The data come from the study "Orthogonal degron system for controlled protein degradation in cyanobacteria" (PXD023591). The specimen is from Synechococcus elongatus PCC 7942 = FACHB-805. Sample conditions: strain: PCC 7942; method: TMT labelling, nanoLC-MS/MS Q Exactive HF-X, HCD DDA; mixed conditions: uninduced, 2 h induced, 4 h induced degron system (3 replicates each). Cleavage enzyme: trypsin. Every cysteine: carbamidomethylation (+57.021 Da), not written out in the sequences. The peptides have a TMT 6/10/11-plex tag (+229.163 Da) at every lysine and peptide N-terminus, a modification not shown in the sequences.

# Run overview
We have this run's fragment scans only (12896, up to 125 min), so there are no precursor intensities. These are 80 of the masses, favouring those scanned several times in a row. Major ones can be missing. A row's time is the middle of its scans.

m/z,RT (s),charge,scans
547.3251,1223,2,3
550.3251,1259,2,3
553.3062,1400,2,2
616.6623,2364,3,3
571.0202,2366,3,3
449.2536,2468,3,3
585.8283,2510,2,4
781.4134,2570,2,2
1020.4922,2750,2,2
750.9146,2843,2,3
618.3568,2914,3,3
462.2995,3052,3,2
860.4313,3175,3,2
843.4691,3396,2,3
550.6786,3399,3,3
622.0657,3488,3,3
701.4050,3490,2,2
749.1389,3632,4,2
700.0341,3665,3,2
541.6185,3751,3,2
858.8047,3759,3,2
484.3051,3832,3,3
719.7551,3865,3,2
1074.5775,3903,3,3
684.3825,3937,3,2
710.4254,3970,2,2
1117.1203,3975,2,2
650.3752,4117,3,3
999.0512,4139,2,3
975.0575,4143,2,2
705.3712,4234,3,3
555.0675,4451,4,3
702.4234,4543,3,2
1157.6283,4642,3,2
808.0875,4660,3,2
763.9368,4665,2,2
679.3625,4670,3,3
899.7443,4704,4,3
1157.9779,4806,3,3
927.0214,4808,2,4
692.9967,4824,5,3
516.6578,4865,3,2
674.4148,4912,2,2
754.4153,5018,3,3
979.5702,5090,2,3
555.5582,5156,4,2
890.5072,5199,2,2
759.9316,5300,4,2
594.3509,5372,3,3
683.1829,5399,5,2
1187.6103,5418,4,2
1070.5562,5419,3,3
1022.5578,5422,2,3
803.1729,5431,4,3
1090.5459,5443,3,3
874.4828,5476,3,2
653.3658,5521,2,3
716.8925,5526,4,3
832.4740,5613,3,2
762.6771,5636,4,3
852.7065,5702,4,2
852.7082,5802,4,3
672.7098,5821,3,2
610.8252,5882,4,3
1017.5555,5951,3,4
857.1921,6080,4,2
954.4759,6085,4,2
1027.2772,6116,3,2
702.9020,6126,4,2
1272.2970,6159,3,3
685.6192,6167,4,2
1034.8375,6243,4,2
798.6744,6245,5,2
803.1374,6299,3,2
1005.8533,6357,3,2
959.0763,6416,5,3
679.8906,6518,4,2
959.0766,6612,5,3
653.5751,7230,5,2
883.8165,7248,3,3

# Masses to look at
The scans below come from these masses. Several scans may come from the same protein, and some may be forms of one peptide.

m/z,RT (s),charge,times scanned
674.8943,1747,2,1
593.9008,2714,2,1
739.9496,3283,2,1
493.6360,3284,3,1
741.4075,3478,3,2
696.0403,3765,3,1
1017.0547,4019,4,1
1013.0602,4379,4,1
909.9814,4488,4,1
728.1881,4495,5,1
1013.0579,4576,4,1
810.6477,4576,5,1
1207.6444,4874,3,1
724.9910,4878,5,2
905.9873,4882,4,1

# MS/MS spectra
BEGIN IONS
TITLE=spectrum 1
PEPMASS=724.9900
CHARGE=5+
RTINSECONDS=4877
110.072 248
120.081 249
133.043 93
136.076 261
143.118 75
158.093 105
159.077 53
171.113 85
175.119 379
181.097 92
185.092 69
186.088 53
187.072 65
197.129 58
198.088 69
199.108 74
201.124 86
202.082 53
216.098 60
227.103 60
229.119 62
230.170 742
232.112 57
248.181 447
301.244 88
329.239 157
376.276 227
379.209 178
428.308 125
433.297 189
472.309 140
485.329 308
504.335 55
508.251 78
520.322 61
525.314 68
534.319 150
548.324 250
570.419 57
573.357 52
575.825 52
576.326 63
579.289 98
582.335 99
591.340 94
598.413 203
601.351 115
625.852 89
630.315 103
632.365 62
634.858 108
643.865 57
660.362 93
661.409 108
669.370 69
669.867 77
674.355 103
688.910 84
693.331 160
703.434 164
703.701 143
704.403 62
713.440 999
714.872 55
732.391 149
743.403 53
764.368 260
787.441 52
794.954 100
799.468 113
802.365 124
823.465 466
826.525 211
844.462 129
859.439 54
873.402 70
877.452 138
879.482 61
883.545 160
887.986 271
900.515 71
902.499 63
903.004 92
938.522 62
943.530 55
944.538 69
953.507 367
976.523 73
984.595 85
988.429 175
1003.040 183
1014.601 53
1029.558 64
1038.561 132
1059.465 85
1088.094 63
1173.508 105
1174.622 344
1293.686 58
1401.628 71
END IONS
Call: VVGIDLGTTNSCVAVMEGGKPTVIANAEGFR
Confidence in the match: near certain, 99%
Runners-up: none
Fragment ions: 120.08 [imm. F], 133.04 [imm. C(cam)], 143.12 [int(GI-CO)], 158.09 [y1-NH3], 159.08 [int(GT)], 171.11 [int(GI)], 175.12 [y1], 181.10 [int(PT-H2O)], 186.09 [int(AN)], 187.07 [int(EG)], 198.09 [int(TN-H2O)], 199.11 [int(PT)], 201.12 [int(TV)], 202.08 [int(NS)], 216.10 [int(TN)], 229.12 [int(ID)], 230.17 [whole tag], 301.24 [a1], 329.24 [b1], 379.21 [y3], 428.31 [b2], 472.31 [int(GGK)], 485.33 [b3], 508.25 [y4], 570.42 [a4], 579.29 [y5], 598.41 [b4], 601.35 [int(EGGK)], 693.33 [y6], 713.44 [b5], 764.37 [y7], 794.95 [y13^2], 823.47 [y14^2], 826.53 [b6], 859.44 [y8-H2O], 877.45 [y8], 883.55 [b7], 887.99 [y15^2], 953.51 [y16^2], 976.52 [y9], 984.60 [b8], 1003.04 [y17^2], 1029.56 [y18-H2O^2], 1038.56 [y18^2], 1088.09 [y19^2], 1174.62 [y11]
Another precursor seems to contribute: TDVELGVQSLTPIATIER (3+, m/z 724.41): 674.36 [b4], 787.44 [b5], 799.47 [y7], 844.46 [b6], 900.52 [y8], 943.53 [b7]

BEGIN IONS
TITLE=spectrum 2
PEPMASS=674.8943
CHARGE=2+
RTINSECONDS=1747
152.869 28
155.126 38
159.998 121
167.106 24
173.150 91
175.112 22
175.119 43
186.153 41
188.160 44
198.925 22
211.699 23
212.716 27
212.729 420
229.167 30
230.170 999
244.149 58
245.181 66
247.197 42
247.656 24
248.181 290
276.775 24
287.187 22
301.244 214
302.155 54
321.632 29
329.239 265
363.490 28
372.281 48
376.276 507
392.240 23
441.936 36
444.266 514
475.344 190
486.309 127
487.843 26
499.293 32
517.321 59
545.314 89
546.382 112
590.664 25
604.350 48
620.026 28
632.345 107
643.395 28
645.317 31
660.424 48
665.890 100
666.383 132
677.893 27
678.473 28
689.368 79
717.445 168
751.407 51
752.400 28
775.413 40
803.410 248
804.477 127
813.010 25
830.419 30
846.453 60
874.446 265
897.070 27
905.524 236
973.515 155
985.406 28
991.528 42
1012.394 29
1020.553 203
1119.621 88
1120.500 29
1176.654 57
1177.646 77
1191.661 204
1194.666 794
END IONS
Call: VDTSGNAVK
Confidence in the match: near certain, 99%
Runners-up: none
Fragment ions: 230.17 [whole tag], 301.24 [a1], 329.24 [b1], 376.28 [y1], 444.27 [b2], 475.34 [y2], 517.32 [a3], 545.31 [b3], 546.38 [y3], 604.35 [a4], 632.35 [b4], 643.40 [y4-NH3], 660.42 [y4], 665.89 [parent-H2O^2], 666.38 [parent-NH3^2], 689.37 [b5], 717.45 [y5], 775.41 [a6], 803.41 [b6], 804.48 [y6], 846.45 [a7], 874.45 [b7], 905.52 [y7], 973.52 [b8], 1020.55 [y8]

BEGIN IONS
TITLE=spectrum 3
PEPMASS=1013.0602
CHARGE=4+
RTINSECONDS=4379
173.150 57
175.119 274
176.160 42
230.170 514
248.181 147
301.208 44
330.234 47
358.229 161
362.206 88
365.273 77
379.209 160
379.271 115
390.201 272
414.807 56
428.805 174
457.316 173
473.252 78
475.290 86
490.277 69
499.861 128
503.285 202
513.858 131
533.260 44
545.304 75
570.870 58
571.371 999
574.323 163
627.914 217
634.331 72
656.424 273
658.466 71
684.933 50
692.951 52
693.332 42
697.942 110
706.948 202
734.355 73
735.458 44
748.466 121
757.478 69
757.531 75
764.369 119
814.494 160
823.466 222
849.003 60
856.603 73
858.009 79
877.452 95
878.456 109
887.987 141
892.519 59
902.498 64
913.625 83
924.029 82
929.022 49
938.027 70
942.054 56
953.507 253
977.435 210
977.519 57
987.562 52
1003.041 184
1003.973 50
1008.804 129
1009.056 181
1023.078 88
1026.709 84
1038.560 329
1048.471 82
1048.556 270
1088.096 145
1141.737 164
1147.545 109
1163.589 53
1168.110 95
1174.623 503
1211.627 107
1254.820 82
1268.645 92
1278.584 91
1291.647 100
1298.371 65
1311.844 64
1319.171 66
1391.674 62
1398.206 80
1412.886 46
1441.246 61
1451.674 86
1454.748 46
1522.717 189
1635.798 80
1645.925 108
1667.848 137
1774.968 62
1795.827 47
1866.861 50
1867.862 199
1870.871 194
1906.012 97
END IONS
Against scan 1, the neutral mass is about 428.30 Da heavier. Shared peaks include that scan's y8, y11, y14^2, y15^2, y16^2, y17^2, y18^2 and y19^2. Shifted by that mass: scan 1's b1 to 757.53 (b3 here), b2 to 856.60 (b4 here), b3 to 913.63 (b5 here), b4 to 1026.71 (b6 here), b5 to 1141.74 (b7 here).
Call: AKVVGIDLGTTNSCVAVMEGGKPTVIANAEGFR
Confidence in the match: near certain, 99%
Runners-up: none
Fragment ions: 175.12 [y1], 230.17 [whole tag], 301.21 [b1], 379.21 [y3], 379.27 [b3^2], 428.81 [b4^2], 457.32 [b5^2], 513.86 [b6^2], 571.37 [b7^2], 627.91 [b8^2], 656.42 [b9^2], 658.47 [b2], 693.33 [y6], 697.94 [b10-H2O^2], 706.95 [b10^2], 748.47 [b11-H2O^2], 757.48 [b11^2], 757.53 [b3], 764.37 [y7], 814.49 [b12^2], 823.47 [y14^2], 849.00 [b13-H2O^2], 856.60 [b4], 858.01 [b13^2], 877.45 [y8], 887.99 [y15^2], 913.63 [b5], 929.02 [b14-H2O^2], 938.03 [b14^2], 953.51 [y16^2], 987.56 [b15^2], 1003.04 [y17^2], 1008.80 [parent-NH3^4], 1009.06 [parent-NH3^4+i], 1023.08 [b16^2], 1026.71 [b6], 1038.56 [y18^2], 1088.10 [y19^2], 1141.74 [b7], 1168.11 [y20^2], 1174.62 [y11], 1211.63 [y21^2], 1254.82 [b8], 1268.65 [y22^2], 1311.84 [b9], 1319.17 [y23^2], 1398.21 [y25^2], 1412.89 [b10], 1454.75 [y26^2], 1645.93 [y14], 1774.97 [y15], 1906.01 [y16]
Another precursor seems to contribute: CIACGADAVMIGSPFAR (2+, m/z 1013.00): 490.28 [y4], 503.29 [b2], 574.32 [b3], 634.33 [y6], 734.36 [b4], 878.46 [y8], 977.44 [b7], 977.52 [y9], 1048.47 [b8], 1048.56 [y10], 1147.55 [b9], 1163.59 [y11], 1278.58 [b10], 1291.65 [y13], 1391.67 [b11], 1451.67 [y14], 1522.72 [y15], 1635.80 [y16]

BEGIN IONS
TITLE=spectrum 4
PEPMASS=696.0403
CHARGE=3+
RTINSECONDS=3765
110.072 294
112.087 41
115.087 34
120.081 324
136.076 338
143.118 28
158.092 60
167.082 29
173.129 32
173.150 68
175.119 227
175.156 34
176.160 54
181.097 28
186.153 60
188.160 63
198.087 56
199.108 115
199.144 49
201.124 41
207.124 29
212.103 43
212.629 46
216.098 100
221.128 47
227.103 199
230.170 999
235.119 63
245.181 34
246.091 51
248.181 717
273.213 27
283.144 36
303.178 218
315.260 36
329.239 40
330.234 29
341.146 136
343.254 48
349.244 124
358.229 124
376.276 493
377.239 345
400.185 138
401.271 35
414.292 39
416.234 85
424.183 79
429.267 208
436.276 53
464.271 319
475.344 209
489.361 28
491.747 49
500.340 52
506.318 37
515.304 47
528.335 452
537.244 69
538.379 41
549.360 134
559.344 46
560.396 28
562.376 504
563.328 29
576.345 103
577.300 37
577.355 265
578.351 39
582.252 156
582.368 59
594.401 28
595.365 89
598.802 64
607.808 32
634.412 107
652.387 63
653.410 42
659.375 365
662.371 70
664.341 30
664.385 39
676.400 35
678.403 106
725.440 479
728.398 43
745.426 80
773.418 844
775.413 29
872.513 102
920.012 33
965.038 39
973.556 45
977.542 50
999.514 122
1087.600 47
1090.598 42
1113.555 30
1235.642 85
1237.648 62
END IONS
Call: QAVMNPENTFYSVK
Confidence in the match: near certain, 99%
Runners-up: none
Fragment ions: 120.08 [imm. F], 136.08 [imm. Y], 230.17 [whole tag], 330.23 [a1], 341.15 [int(NPE)], 358.23 [b1], 376.28 [y1], 401.27 [a2], 429.27 [b2], 475.34 [y2], 500.34 [a3], 528.34 [b3], 562.38 [y3], 659.38 [b4], 725.44 [y4], 745.43 [a5], 773.42 [b5], 872.51 [y5], 973.56 [y6], 999.51 [b7], 1087.60 [y7], 1113.56 [b8]

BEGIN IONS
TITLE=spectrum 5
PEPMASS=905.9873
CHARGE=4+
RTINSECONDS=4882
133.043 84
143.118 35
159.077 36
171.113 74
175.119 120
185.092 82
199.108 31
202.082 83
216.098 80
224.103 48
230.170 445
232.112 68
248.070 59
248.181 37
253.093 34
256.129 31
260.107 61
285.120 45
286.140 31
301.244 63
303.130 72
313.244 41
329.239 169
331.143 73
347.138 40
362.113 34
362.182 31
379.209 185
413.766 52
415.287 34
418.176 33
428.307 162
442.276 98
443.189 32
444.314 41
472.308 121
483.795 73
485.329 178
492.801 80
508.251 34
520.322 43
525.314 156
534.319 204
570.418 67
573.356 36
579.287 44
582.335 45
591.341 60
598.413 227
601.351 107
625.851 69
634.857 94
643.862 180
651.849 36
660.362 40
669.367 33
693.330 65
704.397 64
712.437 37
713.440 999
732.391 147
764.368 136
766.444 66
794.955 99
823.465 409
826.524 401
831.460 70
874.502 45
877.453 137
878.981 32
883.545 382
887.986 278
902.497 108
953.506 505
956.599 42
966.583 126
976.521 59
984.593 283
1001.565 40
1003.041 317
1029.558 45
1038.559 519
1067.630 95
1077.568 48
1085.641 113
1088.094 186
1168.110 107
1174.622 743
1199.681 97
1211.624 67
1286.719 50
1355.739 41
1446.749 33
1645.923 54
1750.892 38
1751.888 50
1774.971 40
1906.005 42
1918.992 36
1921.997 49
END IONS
Same neutral mass as scan 1, at another charge and at about the same time. Recurring here: that scan's y11, y13^2, y14^2, y15^2, y16^2, y17^2, y18^2 and y19^2.
Call: VVGIDLGTTNSCVAVMEGGKPTVIANAEGFR
Confidence in the match: near certain, 99%
Runners-up: none
Fragment ions: 133.04 [imm. C(cam)], 143.12 [int(GI-CO)], 159.08 [int(GT)], 171.11 [int(GI)], 175.12 [y1], 199.11 [int(PT)], 202.08 [int(NS)], 216.10 [int(TN)], 230.17 [whole tag], 232.11 [int(CV-CO)], 248.07 [int(SC)], 260.11 [int(CV)], 285.12 [int(TNS-H2O)], 286.14 [int(GID)], 301.24 [a1], 303.13 [int(TNS)], 329.24 [b1], 331.14 [int(CVA)], 347.14 [int(SCV)], 362.11 [int(NSC)], 362.18 [y3-NH3], 379.21 [y3], 415.29 [int(GK)], 418.18 [int(SCVA)], 428.31 [b2], 472.31 [int(GGK)], 485.33 [b3], 508.25 [y4], 570.42 [a4], 579.29 [y5], 598.41 [b4], 601.35 [int(EGGK)], 693.33 [y6], 713.44 [b5], 764.37 [y7], 766.44 [y12^2], 794.96 [y13^2], 823.47 [y14^2], 826.52 [b6], 877.45 [y8], 878.98 [y15-H2O^2], 883.55 [b7], 887.99 [y15^2], 953.51 [y16^2], 956.60 [a8], 966.58 [b8-H2O], 976.52 [y9], 984.59 [b8], 1003.04 [y17^2], 1029.56 [y18-H2O^2], 1038.56 [y18^2], 1067.63 [b9-H2O], 1077.57 [y10], 1085.64 [b9], 1088.09 [y19^2], 1168.11 [y20^2], 1174.62 [y11], 1199.68 [b10], 1211.62 [y21^2], 1286.72 [b11], 1446.75 [b12], 1645.92 [y14], 1774.97 [y15], 1906.01 [y16]

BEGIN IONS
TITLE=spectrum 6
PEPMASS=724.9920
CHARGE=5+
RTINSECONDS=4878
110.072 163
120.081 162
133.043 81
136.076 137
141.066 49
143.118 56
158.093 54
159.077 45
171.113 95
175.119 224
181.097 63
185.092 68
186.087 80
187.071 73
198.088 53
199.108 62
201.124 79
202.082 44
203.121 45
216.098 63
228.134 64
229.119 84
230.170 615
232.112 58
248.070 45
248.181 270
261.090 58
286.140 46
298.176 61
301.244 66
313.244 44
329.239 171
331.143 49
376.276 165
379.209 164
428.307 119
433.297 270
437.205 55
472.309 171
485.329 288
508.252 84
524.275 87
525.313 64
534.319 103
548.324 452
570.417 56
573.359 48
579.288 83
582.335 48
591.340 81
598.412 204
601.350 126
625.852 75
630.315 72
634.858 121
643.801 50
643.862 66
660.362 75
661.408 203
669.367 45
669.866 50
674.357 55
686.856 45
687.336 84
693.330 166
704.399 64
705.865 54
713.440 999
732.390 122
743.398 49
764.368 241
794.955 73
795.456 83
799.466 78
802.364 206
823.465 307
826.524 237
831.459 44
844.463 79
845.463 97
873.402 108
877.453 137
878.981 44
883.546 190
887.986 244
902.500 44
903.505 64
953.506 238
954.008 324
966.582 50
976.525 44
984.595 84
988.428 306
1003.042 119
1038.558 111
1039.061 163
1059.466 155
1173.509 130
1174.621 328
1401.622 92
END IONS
Same neutral mass as scan 5, at another charge and at about the same time. Shared peaks include scan 5's y9, y11, y13^2, y14^2, y15^2, y16^2, y17^2 and y18^2.
Call: VVGIDLGTTNSCVAVMEGGKPTVIANAEGFR
Confidence in the match: near certain, 99%
Runners-up: none
Fragment ions: 120.08 [imm. F], 133.04 [imm. C(cam)], 141.07 [int(GT-H2O)], 143.12 [int(GI-CO)], 158.09 [y1-NH3], 159.08 [int(GT)], 171.11 [int(GI)], 175.12 [y1], 181.10 [int(PT-H2O)], 186.09 [int(AN)], 187.07 [int(EG)], 198.09 [int(TN-H2O)], 199.11 [int(PT)], 201.12 [int(TV)], 202.08 [int(NS)], 216.10 [int(TN)], 229.12 [int(ID)], 230.17 [whole tag], 248.07 [int(SC)], 261.09 [int(ME)], 286.14 [int(GID)], 298.18 [int(PTV)], 301.24 [a1], 329.24 [b1], 331.14 [int(CVA)], 379.21 [y3], 428.31 [b2], 472.31 [int(GGK)], 485.33 [b3], 508.25 [y4], 570.42 [a4], 579.29 [y5], 598.41 [b4], 601.35 [int(EGGK)], 693.33 [y6], 713.44 [b5], 764.37 [y7], 794.96 [y13^2], 795.46 [y13^2+i], 823.47 [y14^2], 826.52 [b6], 877.45 [y8], 878.98 [y15-H2O^2], 883.55 [b7], 887.99 [y15^2], 953.51 [y16^2], 954.01 [y16^2+i], 966.58 [b8-H2O], 976.53 [y9], 984.60 [b8], 1003.04 [y17^2], 1038.56 [y18^2], 1039.06 [y18^2+i], 1174.62 [y11]

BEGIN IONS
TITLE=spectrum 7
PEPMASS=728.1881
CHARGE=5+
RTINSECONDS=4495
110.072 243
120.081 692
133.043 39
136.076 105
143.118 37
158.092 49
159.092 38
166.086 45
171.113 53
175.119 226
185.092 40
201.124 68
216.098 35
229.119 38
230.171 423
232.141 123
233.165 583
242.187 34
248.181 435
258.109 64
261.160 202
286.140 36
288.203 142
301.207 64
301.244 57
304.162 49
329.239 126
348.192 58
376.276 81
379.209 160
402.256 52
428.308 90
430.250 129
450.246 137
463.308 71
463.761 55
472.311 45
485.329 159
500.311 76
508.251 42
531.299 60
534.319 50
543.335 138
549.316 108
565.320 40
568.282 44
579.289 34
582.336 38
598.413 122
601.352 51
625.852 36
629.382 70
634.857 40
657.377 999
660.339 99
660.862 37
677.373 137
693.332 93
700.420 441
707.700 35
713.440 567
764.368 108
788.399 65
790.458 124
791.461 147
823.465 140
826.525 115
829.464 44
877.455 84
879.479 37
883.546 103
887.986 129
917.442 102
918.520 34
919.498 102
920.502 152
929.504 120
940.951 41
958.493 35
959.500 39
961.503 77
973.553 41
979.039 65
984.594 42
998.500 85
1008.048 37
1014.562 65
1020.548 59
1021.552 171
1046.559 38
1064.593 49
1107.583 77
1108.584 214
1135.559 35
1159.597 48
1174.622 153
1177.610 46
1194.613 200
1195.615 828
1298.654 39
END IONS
Relative to scan 6, this peptide measures about 15.98 Da heavier. The peaks in common include that scan's y4, y5, y6, y7, y8, y11, y14^2 and y15^2. Shifted by that mass, divided by the ion's charge: scan 6's y16^2 to 961.50, y18^2 to 1046.56.
Call: VVGIDLGTTNSCVAVM(ox)EGGKPTVIANAEGFR
Confidence in the match: near certain, 99%
Runners-up: none
Fragment ions: 120.08 [imm. F], 133.04 [imm. C(cam)], 158.09 [y1-NH3], 175.12 [y1], 230.17 [whole tag], 258.11 [int(AEG)], 286.14 [int(GID)], 301.24 [a1], 329.24 [b1], 379.21 [y3], 428.31 [b2], 472.31 [int(GGK)], 485.33 [b3], 508.25 [y4], 549.32 [y14^3], 579.29 [y5], 598.41 [b4], 601.35 [int(EGGK)], 693.33 [y6], 713.44 [b5], 764.37 [y7], 823.47 [y14^2], 826.53 [b6], 877.46 [y8], 879.48 [y15-NH3^2], 883.55 [b7], 887.99 [y15^2], 929.50 [y16-CH4SO^2], 959.50 [y9-NH3], 961.50 [y16^2], 984.59 [b8], 1014.56 [y18-CH4SO^2], 1046.56 [y18^2], 1174.62 [y11]

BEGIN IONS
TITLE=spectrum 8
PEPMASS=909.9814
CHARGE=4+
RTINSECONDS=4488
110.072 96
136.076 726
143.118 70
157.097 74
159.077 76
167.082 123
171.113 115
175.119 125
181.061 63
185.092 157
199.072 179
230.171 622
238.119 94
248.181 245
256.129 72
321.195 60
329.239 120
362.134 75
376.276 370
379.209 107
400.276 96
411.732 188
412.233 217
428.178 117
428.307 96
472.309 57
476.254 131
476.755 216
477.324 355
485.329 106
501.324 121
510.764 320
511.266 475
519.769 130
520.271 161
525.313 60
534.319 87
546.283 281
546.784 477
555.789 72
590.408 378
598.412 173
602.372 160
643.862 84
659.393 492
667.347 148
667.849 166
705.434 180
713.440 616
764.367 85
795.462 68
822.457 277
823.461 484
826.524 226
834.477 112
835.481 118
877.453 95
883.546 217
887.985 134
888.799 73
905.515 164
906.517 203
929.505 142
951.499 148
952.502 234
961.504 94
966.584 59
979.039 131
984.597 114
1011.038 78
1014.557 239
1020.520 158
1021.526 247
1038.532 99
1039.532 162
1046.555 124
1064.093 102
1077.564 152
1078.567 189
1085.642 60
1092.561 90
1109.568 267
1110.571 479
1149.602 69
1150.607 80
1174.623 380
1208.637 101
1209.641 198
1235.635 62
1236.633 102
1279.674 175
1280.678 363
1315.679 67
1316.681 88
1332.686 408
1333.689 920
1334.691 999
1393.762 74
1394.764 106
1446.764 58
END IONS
Same neutral mass as scan 7, at another charge and at about the same time. The peaks in common include scan 7's y3, y7, y8, y11, y14^2, y15^2, y16^2 and y18^2.
Call: VVGIDLGTTNSCVAVM(ox)EGGKPTVIANAEGFR
Confidence in the match: near certain, 99%
Runners-up: none
Fragment ions: 175.12 [y1], 230.17 [whole tag], 329.24 [b1], 379.21 [y3], 428.31 [b2], 472.31 [int(GGK)], 485.33 [b3], 598.41 [b4], 713.44 [b5], 764.37 [y7], 823.46 [y14^2], 826.52 [b6], 877.45 [y8], 883.55 [b7], 887.99 [y15^2], 929.51 [y16-CH4SO^2], 952.50 [y16-H2O^2], 961.50 [y16^2], 966.58 [b8-H2O], 979.04 [y17-CH4SO^2], 984.60 [b8], 1011.04 [y17^2], 1014.56 [y18-CH4SO^2], 1046.56 [y18^2], 1077.56 [y10], 1078.57 [y10+i], 1085.64 [b9], 1174.62 [y11], 1280.68 [b21^2]
Another precursor seems to contribute: GLTTGYESAVAIPSAGDAEDLTK (3+, m/z 908.82): 376.28 [y1], 400.28 [b2], 477.32 [y2], 501.32 [b3], 590.41 [y3], 602.37 [b4], 659.39 [b5], 705.43 [y4], 822.46 [b6], 834.48 [y5], 905.52 [y6], 951.50 [b7], 1038.53 [b8], 1109.57 [b9], 1208.64 [b10], 1235.64 [y10], 1279.67 [b11], 1332.69 [y11]

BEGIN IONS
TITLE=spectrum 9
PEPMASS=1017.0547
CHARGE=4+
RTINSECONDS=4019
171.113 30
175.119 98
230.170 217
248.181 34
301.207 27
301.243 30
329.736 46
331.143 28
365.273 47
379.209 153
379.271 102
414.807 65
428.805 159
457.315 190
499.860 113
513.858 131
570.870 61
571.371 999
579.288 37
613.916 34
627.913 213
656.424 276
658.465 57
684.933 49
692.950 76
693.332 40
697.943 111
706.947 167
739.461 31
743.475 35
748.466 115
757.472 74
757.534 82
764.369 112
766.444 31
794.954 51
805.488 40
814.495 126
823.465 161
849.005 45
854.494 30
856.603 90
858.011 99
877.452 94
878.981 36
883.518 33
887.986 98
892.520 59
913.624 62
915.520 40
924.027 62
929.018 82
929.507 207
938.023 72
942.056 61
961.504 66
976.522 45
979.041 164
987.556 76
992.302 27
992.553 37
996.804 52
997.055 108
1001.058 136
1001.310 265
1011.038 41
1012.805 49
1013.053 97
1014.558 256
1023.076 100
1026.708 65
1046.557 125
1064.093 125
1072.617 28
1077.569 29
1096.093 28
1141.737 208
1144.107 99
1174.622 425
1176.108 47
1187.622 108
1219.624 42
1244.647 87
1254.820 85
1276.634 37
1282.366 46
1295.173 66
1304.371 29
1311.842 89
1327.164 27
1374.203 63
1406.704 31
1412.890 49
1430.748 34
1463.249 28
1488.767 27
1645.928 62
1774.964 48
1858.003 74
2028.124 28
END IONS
Relative to scan 3, this peptide measures about 15.98 Da heavier. Shared peaks include that scan's y6, y7, y8, y11, y14, y14^2, y15 and y15^2. Moved by the same mass, divided by the ion's charge: that scan's y16^2 to 961.50, y17^2 to 1011.04, y18^2 to 1046.56, y19^2 to 1096.09, y20^2 to 1176.11.
Call: AKVVGIDLGTTNSCVAVM(ox)EGGKPTVIANAEGFR
Confidence in the match: near certain, 99%
Runners-up: none
Fragment ions: 171.11 [int(GI)], 175.12 [y1], 230.17 [whole tag], 301.21 [b1], 329.74 [b2^2], 331.14 [int(CVA)], 379.21 [y3], 379.27 [b3^2], 428.81 [b4^2], 457.32 [b5^2], 513.86 [b6^2], 571.37 [b7^2], 579.29 [y5], 627.91 [b8^2], 656.42 [b9^2], 658.47 [b2], 693.33 [y6], 697.94 [b10-H2O^2], 706.95 [b10^2], 748.47 [b11-H2O^2], 757.47 [b11^2], 757.53 [b3], 764.37 [y7], 766.44 [y12^2], 794.95 [y13^2], 805.49 [b12-H2O^2], 814.50 [b12^2], 823.47 [y14^2], 849.01 [b13-H2O^2], 856.60 [b4], 858.01 [b13^2], 877.45 [y8], 878.98 [y15-H2O^2], 887.99 [y15^2], 913.62 [b5], 929.02 [b14-H2O^2], 929.51 [b14-NH3^2], 938.02 [b14^2], 961.50 [y16^2], 976.52 [y9], 979.04 [b15-NH3^2], 987.56 [b15^2], 1001.06 [parent-CH4SO^4], 1001.31 [parent-CH4SO^4+i], 1011.04 [y17^2], 1012.81 [parent-NH3^4], 1013.05 [parent-NH3^4+i], 1014.56 [b16-NH3^2], 1023.08 [b16^2], 1026.71 [b6], 1046.56 [y18^2], 1064.09 [b17-NH3^2], 1072.62 [b17^2], 1077.57 [y10], 1096.09 [y19^2], 1141.74 [b7], 1144.11 [y20-CH4SO^2], 1174.62 [y11], 1176.11 [y20^2], 1187.62 [y21-CH4SO^2], 1219.62 [y21^2], 1244.65 [y22-CH4SO^2], 1254.82 [b8], 1276.63 [y22^2], 1295.17 [y23-CH4SO^2], 1311.84 [b9], 1327.16 [y23^2], 1412.89 [b10], 1645.93 [y14], 1774.96 [y15], 1858.00 [b14-NH3], 2028.12 [b16-NH3]

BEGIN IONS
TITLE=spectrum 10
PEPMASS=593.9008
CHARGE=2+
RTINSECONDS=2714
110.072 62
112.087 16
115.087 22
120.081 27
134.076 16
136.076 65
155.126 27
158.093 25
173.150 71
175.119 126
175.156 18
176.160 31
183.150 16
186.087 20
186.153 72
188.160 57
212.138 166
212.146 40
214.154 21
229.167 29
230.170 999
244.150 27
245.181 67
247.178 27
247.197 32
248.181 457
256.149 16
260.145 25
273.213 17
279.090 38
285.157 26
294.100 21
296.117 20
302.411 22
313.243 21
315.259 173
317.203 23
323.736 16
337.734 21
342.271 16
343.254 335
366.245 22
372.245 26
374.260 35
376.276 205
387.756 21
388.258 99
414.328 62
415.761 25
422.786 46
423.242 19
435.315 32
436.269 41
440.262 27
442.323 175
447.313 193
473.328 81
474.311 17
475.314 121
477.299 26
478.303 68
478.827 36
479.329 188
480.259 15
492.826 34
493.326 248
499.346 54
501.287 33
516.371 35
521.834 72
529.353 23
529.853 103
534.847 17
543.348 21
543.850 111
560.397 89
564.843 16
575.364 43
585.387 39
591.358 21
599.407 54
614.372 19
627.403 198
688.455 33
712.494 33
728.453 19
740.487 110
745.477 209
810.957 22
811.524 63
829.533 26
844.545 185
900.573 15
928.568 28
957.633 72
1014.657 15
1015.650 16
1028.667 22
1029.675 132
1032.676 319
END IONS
Call: LVGQIAK
Confidence in the match: near certain, 99%
Runners-up: none
Fragment ions: 230.17 [whole tag], 285.16 [int(VGQ)], 315.26 [a1], 343.25 [b1], 376.28 [y1], 414.33 [a2], 442.32 [b2], 447.31 [y2], 499.35 [b3], 560.40 [y3], 585.39 [parent-NH3^2], 599.41 [a4], 627.40 [b4], 688.46 [y4], 712.49 [a5], 728.45 [y5-NH3], 740.49 [b5], 745.48 [y5], 811.52 [b6], 844.55 [y6]

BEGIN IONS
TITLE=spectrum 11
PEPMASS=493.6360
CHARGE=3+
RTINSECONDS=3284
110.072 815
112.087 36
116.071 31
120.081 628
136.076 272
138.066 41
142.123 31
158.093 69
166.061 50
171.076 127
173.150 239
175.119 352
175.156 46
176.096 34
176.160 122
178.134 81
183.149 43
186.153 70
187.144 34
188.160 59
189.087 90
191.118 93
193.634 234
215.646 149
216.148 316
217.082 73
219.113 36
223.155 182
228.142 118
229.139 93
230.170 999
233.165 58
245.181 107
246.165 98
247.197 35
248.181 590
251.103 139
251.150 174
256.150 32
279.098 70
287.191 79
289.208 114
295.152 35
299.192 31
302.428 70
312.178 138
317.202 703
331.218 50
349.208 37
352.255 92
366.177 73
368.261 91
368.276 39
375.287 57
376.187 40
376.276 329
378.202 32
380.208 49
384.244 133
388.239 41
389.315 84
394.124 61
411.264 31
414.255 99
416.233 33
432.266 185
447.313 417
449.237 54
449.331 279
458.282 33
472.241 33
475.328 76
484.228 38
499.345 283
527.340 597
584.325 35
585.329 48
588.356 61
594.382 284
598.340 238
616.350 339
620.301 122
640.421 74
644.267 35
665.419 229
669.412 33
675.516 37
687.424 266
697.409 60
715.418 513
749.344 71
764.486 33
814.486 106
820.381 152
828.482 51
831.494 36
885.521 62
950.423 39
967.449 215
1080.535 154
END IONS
Call: TTPSVVAFAK
Confidence in the match: near certain, 99%
Runners-up: none
Fragment ions: 120.08 [imm. F], 215.65 [y2-NH3^2], 230.17 [whole tag], 331.22 [b1], 376.28 [y1], 414.26 [b2-H2O], 432.27 [b2], 447.31 [y2], 588.36 [a4], 594.38 [y3], 598.34 [b4-H2O], 616.35 [b4], 665.42 [y4], 687.42 [a5], 697.41 [b5-H2O], 715.42 [b5], 764.49 [y5], 814.49 [b6], 885.52 [b7]
Another precursor seems to contribute: SPLLTDYDIHLFAEGNHHR (5+, m/z 493.66): 175.12 [y1], 312.18 [y2], 449.24 [y3], 527.34 [b3], 620.30 [y5], 640.42 [b4], 749.34 [y6], 820.38 [y7], 967.45 [y8], 1080.54 [y9]

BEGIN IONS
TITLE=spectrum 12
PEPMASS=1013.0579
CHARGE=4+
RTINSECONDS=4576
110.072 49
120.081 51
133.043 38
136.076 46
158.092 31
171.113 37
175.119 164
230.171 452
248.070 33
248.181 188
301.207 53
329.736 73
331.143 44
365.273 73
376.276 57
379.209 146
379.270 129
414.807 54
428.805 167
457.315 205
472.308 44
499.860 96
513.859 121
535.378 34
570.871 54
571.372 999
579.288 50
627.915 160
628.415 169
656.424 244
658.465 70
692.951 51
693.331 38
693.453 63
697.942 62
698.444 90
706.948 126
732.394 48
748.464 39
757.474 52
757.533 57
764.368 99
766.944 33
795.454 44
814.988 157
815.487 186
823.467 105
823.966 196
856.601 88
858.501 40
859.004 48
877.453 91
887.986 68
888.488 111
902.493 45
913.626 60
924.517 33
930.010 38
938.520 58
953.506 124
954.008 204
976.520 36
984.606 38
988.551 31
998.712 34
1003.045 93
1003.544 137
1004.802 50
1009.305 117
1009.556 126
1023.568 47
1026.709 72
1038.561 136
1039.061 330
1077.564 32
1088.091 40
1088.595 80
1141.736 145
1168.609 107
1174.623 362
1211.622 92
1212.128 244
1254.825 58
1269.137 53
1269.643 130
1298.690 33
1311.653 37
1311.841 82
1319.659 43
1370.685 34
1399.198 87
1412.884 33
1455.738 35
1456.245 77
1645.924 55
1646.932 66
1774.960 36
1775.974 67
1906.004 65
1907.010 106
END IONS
Same precursor as scan 3, but 3 min later. Shared peaks include scan 3's y15, y15^2, y16, y16^2, y17^2, y18^2, y19^2 and y21^2.
Call: AKVVGIDLGTTNSCVAVMEGGKPTVIANAEGFR
Confidence in the match: near certain, 99%
Runners-up: none
Fragment ions: 120.08 [imm. F], 133.04 [imm. C(cam)], 158.09 [y1-NH3], 171.11 [int(GI)], 175.12 [y1], 230.17 [whole tag], 248.07 [int(SC)], 301.21 [b1], 329.74 [b2^2], 331.14 [int(CVA)], 379.21 [y3], 379.27 [b3^2], 428.81 [b4^2], 457.32 [b5^2], 472.31 [int(GGK)], 513.86 [b6^2], 571.37 [b7^2], 579.29 [y5], 627.92 [b8^2], 628.42 [b8^2+i], 656.42 [b9^2], 658.47 [b2], 693.33 [y6], 697.94 [b10-H2O^2], 698.44 [b10-H2O^2+i], 706.95 [b10^2], 748.46 [b11-H2O^2], 757.47 [b11^2], 757.53 [b3], 764.37 [y7], 823.47 [y14^2], 823.97 [y14^2+i], 856.60 [b4], 877.45 [y8], 887.99 [y15^2], 888.49 [y15^2+i], 913.63 [b5], 953.51 [y16^2], 954.01 [y16^2+i], 976.52 [y9], 998.71 [a6], 1003.05 [y17^2], 1003.54 [y17^2+i], 1026.71 [b6], 1038.56 [y18^2], 1039.06 [y18^2+i], 1077.56 [y10], 1088.09 [y19^2], 1088.60 [y19^2+i], 1141.74 [b7], 1174.62 [y11], 1211.62 [y21^2], 1212.13 [y21^2+i], 1254.83 [b8], 1311.84 [b9], 1412.88 [b10], 1645.92 [y14], 1646.93 [y14+i], 1774.96 [y15], 1775.97 [y15+i], 1906.00 [y16], 1907.01 [y16+i]

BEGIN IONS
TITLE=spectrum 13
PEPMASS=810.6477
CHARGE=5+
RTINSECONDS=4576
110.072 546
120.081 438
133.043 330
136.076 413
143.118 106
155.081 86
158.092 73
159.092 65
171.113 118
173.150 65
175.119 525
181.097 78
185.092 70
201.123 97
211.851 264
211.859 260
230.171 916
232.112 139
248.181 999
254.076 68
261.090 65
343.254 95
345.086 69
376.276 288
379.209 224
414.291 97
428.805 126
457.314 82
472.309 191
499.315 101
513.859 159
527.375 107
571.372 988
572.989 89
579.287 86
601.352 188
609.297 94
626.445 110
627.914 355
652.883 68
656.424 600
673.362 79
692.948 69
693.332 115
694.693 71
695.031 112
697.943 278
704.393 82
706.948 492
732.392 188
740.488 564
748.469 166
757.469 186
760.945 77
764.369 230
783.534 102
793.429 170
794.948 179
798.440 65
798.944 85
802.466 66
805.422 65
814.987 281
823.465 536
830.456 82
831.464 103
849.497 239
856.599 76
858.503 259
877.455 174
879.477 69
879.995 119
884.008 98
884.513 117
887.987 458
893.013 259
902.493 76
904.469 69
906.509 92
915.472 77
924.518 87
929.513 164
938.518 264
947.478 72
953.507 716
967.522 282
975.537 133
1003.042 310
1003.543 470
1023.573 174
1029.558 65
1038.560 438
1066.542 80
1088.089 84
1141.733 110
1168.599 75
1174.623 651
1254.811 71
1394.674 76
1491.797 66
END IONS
Same neutral mass as scan 12, in a different charge state and at about the same time. The peaks in common include scan 12's y8, y11, y14^2, y15^2, y16^2, y17^2, y18^2 and y19^2.
Call: AKVVGIDLGTTNSCVAVMEGGKPTVIANAEGFR
Confidence in the match: near certain, 99%
Runners-up: none
Fragment ions: 120.08 [imm. F], 133.04 [imm. C(cam)], 143.12 [int(GI-CO)], 158.09 [y1-NH3], 171.11 [int(GI)], 175.12 [y1], 201.12 [int(TV)], 230.17 [whole tag], 261.09 [int(ME)], 379.21 [y3], 428.81 [b4^2], 457.31 [b5^2], 472.31 [int(GGK)], 513.86 [b6^2], 571.37 [b7^2], 579.29 [y5], 601.35 [int(EGGK)], 627.91 [b8^2], 656.42 [b9^2], 693.33 [y6], 697.94 [b10-H2O^2], 706.95 [b10^2], 748.47 [b11-H2O^2], 757.47 [b11^2], 764.37 [y7], 794.95 [y13^2], 823.47 [y14^2], 849.50 [b13-NH3^2], 856.60 [b4], 877.46 [y8], 879.48 [y15-NH3^2], 887.99 [y15^2], 929.51 [b14-NH3^2], 953.51 [y16^2], 1003.04 [y17^2], 1003.54 [y17^2+i], 1029.56 [y18-H2O^2], 1038.56 [y18^2], 1088.09 [y19^2], 1141.73 [b7], 1174.62 [y11], 1254.81 [b8]

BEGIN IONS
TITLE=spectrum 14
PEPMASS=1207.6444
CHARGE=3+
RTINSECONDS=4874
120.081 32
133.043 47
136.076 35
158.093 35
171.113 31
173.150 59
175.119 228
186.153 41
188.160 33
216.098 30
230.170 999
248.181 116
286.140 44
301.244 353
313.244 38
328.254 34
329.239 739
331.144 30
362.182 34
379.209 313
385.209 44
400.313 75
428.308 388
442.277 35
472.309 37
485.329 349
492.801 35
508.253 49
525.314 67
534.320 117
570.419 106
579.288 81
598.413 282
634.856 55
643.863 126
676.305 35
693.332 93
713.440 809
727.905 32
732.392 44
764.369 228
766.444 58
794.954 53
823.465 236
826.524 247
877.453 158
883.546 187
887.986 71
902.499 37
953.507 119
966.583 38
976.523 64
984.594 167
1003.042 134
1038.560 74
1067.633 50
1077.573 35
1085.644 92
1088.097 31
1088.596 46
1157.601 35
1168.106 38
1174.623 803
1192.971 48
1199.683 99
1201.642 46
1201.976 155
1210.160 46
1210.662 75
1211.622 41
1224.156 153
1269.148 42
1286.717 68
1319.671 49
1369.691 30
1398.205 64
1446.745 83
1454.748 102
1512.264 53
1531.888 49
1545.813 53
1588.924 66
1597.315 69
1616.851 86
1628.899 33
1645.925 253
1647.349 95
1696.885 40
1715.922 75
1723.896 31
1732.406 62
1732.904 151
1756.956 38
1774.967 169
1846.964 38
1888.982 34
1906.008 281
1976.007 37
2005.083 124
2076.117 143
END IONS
The same neutral mass as scan 1, at another charge and at about the same time. The peaks in common include that scan's y11, y13^2, y14^2, y15^2, y16^2, y17^2, y18^2 and y19^2.
Call: VVGIDLGTTNSCVAVMEGGKPTVIANAEGFR
Confidence in the match: near certain, 99%
Runners-up: none
Fragment ions: 120.08 [imm. F], 133.04 [imm. C(cam)], 158.09 [y1-NH3], 171.11 [int(GI)], 175.12 [y1], 216.10 [int(TN)], 230.17 [whole tag], 286.14 [int(GID)], 301.24 [a1], 329.24 [b1], 331.14 [int(CVA)], 362.18 [y3-NH3], 379.21 [y3], 385.21 [int(VGID)], 400.31 [a2], 428.31 [b2], 472.31 [int(GGK)], 485.33 [b3], 508.25 [y4], 570.42 [a4], 579.29 [y5], 598.41 [b4], 676.31 [y6-NH3], 693.33 [y6], 713.44 [b5], 764.37 [y7], 766.44 [y12^2], 794.95 [y13^2], 823.47 [y14^2], 826.52 [b6], 877.45 [y8], 883.55 [b7], 887.99 [y15^2], 953.51 [y16^2], 966.58 [b8-H2O], 976.52 [y9], 984.59 [b8], 1003.04 [y17^2], 1038.56 [y18^2], 1067.63 [b9-H2O], 1077.57 [y10], 1085.64 [b9], 1088.10 [y19^2], 1088.60 [y19^2+i], 1157.60 [y11-NH3], 1168.11 [y20^2], 1174.62 [y11], 1199.68 [b10], 1201.64 [parent-H2O^3], 1201.98 [parent-NH3^3], 1211.62 [y21^2], 1224.16 [b20^2], 1286.72 [b11], 1369.69 [y24^2], 1398.21 [y25^2], 1446.75 [b12], 1454.75 [y26^2], 1512.26 [y27^2], 1531.89 [y12], 1545.81 [b13], 1597.32 [y29^2], 1616.85 [b14], 1628.90 [y14-NH3], 1645.93 [y14], 1715.92 [b15], 1723.90 [b30^2], 1756.96 [y15-H2O], 1774.97 [y15], 1846.96 [b16], 1888.98 [y16-NH3], 1906.01 [y16], 1976.01 [b17], 2005.08 [y17], 2076.12 [y18]

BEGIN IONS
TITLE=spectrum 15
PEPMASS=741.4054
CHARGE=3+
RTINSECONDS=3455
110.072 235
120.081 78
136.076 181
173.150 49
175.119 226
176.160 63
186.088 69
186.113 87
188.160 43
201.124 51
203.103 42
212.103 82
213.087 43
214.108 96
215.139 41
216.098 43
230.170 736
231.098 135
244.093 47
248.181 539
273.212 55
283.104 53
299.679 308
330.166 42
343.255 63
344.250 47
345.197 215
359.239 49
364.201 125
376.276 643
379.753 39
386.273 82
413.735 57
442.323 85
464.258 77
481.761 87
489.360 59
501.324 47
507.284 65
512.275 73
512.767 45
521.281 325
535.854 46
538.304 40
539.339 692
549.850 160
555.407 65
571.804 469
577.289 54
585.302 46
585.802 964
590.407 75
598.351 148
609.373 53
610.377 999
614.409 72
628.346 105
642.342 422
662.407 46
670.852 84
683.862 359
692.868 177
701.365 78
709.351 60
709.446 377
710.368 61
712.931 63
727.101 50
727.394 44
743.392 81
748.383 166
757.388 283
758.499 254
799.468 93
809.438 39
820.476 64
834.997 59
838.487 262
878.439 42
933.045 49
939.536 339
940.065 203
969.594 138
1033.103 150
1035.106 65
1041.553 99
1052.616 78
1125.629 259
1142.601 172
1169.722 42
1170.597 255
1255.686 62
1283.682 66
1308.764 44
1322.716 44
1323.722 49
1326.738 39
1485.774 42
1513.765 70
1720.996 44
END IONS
Call: RPDEVTNELTEVAYK
Confidence in the match: near certain, 99%
Runners-up: none
Fragment ions: 136.08 [imm. Y], 201.12 [int(VT)], 203.10 [int(TE-CO)], 213.09 [int(PD)], 215.14 [int(LT)], 216.10 [int(TN)], 230.17 [whole tag], 231.10 [int(TE)], 244.09 [int(NE)], 299.68 [b3^2], 330.17 [int(EVT)], 364.20 [b4^2], 376.28 [y1], 386.27 [b1], 413.74 [b5^2], 464.26 [b6^2], 512.28 [b7-H2O^2], 512.77 [b7-NH3^2], 521.28 [b7^2], 539.34 [y2], 577.29 [b8-NH3^2], 585.80 [b8^2], 598.35 [b3], 610.38 [y3], 642.34 [b9^2], 683.86 [b10-H2O^2], 692.87 [b10^2], 709.45 [y4], 710.37 [b4-NH3], 727.39 [b4], 748.38 [b11-H2O^2], 757.39 [b11^2], 809.44 [b5-NH3], 820.48 [y5-H2O], 838.49 [y5], 939.54 [y6], 1041.55 [b7], 1052.62 [y7], 1142.60 [a8], 1170.60 [b8], 1255.69 [a9], 1283.68 [b9], 1485.77 [a11], 1513.77 [b11]

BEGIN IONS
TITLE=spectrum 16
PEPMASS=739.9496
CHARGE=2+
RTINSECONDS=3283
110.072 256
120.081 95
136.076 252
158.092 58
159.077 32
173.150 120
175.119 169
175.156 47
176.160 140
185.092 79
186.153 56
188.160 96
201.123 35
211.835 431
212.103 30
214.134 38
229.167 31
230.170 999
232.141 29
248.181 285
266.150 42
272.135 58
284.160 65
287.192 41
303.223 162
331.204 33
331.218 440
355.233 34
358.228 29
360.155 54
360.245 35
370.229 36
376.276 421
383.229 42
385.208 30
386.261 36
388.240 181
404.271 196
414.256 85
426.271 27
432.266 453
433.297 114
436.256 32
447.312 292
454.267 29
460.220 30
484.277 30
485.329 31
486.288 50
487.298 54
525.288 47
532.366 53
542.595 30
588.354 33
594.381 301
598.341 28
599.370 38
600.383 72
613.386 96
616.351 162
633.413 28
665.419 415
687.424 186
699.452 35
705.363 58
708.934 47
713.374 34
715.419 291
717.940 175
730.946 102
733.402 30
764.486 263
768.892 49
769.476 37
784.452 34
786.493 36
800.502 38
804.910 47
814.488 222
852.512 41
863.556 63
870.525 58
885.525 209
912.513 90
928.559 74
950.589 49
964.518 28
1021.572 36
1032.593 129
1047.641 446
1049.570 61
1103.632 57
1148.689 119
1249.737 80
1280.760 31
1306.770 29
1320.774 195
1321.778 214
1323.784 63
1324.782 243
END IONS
Same neutral mass as scan 11, in a different charge state and at about the same time. Recurring here: scan 11's b5, b6, b7, y1, y2, y3, y4 and y5.
Call: TTPSVVAFAK
Confidence in the match: near certain, 99%
Runners-up: none
Fragment ions: 120.08 [imm. F], 185.09 [int(PS)], 230.17 [whole tag], 266.15 [int(PSV-H2O)], 284.16 [int(PSV)], 303.22 [a1], 331.22 [b1], 376.28 [y1], 383.23 [int(PSVV)], 385.21 [int(TPSV)], 404.27 [a2], 414.26 [b2-H2O], 432.27 [b2], 447.31 [y2], 454.27 [int(PSVVA)], 588.35 [a4], 594.38 [y3], 598.34 [b4-H2O], 616.35 [b4], 665.42 [y4], 687.42 [a5], 715.42 [b5], 730.95 [parent-H2O^2], 764.49 [y5], 786.49 [a6], 814.49 [b6], 863.56 [y6], 885.53 [b7], 950.59 [y7], 1032.59 [b8], 1047.64 [y8], 1103.63 [b9], 1148.69 [y9]
Another precursor seems to contribute: QQLQGQHPFDQAQYQGATVLVVNR (4+, m/z 739.39): 175.12 [y1], 486.29 [b2], 487.30 [y4], 599.37 [b3], 600.38 [y5], 699.45 [y6], 784.45 [b5], 800.50 [y7], 912.51 [b6], 928.56 [y9], 1049.57 [b7]

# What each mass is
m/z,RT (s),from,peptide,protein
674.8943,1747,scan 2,VDTSGNAVK,dnaK2
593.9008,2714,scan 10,LVGQIAK,dnaK2
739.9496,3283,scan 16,TTPSVVAFAK,dnaK2
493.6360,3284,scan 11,TTPSVVAFAK,dnaK2
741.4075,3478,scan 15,RPDEVTNELTEVAYK,dnaK2
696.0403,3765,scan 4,QAVMNPENTFYSVK,dnaK2
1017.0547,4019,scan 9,AKVVGIDLGTTNSCVAVM(ox)EGGKPTVIANAEGFR,dnaK2
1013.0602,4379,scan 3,AKVVGIDLGTTNSCVAVMEGGKPTVIANAEGFR,dnaK2
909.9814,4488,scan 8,VVGIDLGTTNSCVAVM(ox)EGGKPTVIANAEGFR,dnaK2
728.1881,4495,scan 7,VVGIDLGTTNSCVAVM(ox)EGGKPTVIANAEGFR,dnaK2
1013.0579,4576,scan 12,AKVVGIDLGTTNSCVAVMEGGKPTVIANAEGFR,dnaK2
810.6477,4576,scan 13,AKVVGIDLGTTNSCVAVMEGGKPTVIANAEGFR,dnaK2
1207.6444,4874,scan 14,VVGIDLGTTNSCVAVMEGGKPTVIANAEGFR,dnaK2
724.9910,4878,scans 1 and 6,VVGIDLGTTNSCVAVMEGGKPTVIANAEGFR,dnaK2
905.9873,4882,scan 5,VVGIDLGTTNSCVAVMEGGKPTVIANAEGFR,dnaK2

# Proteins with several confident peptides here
- Scans 1, 2, 3, 4, 5, 6, 7, 8, 9, 10, 11, 12, 13, 14, 15 and 16: 7 peptides of Chaperone protein dnaK2 (dnaK2, P50021). These scans cover residues 2-44, 49-55, 57-70 and 76-99 of its 634 residues.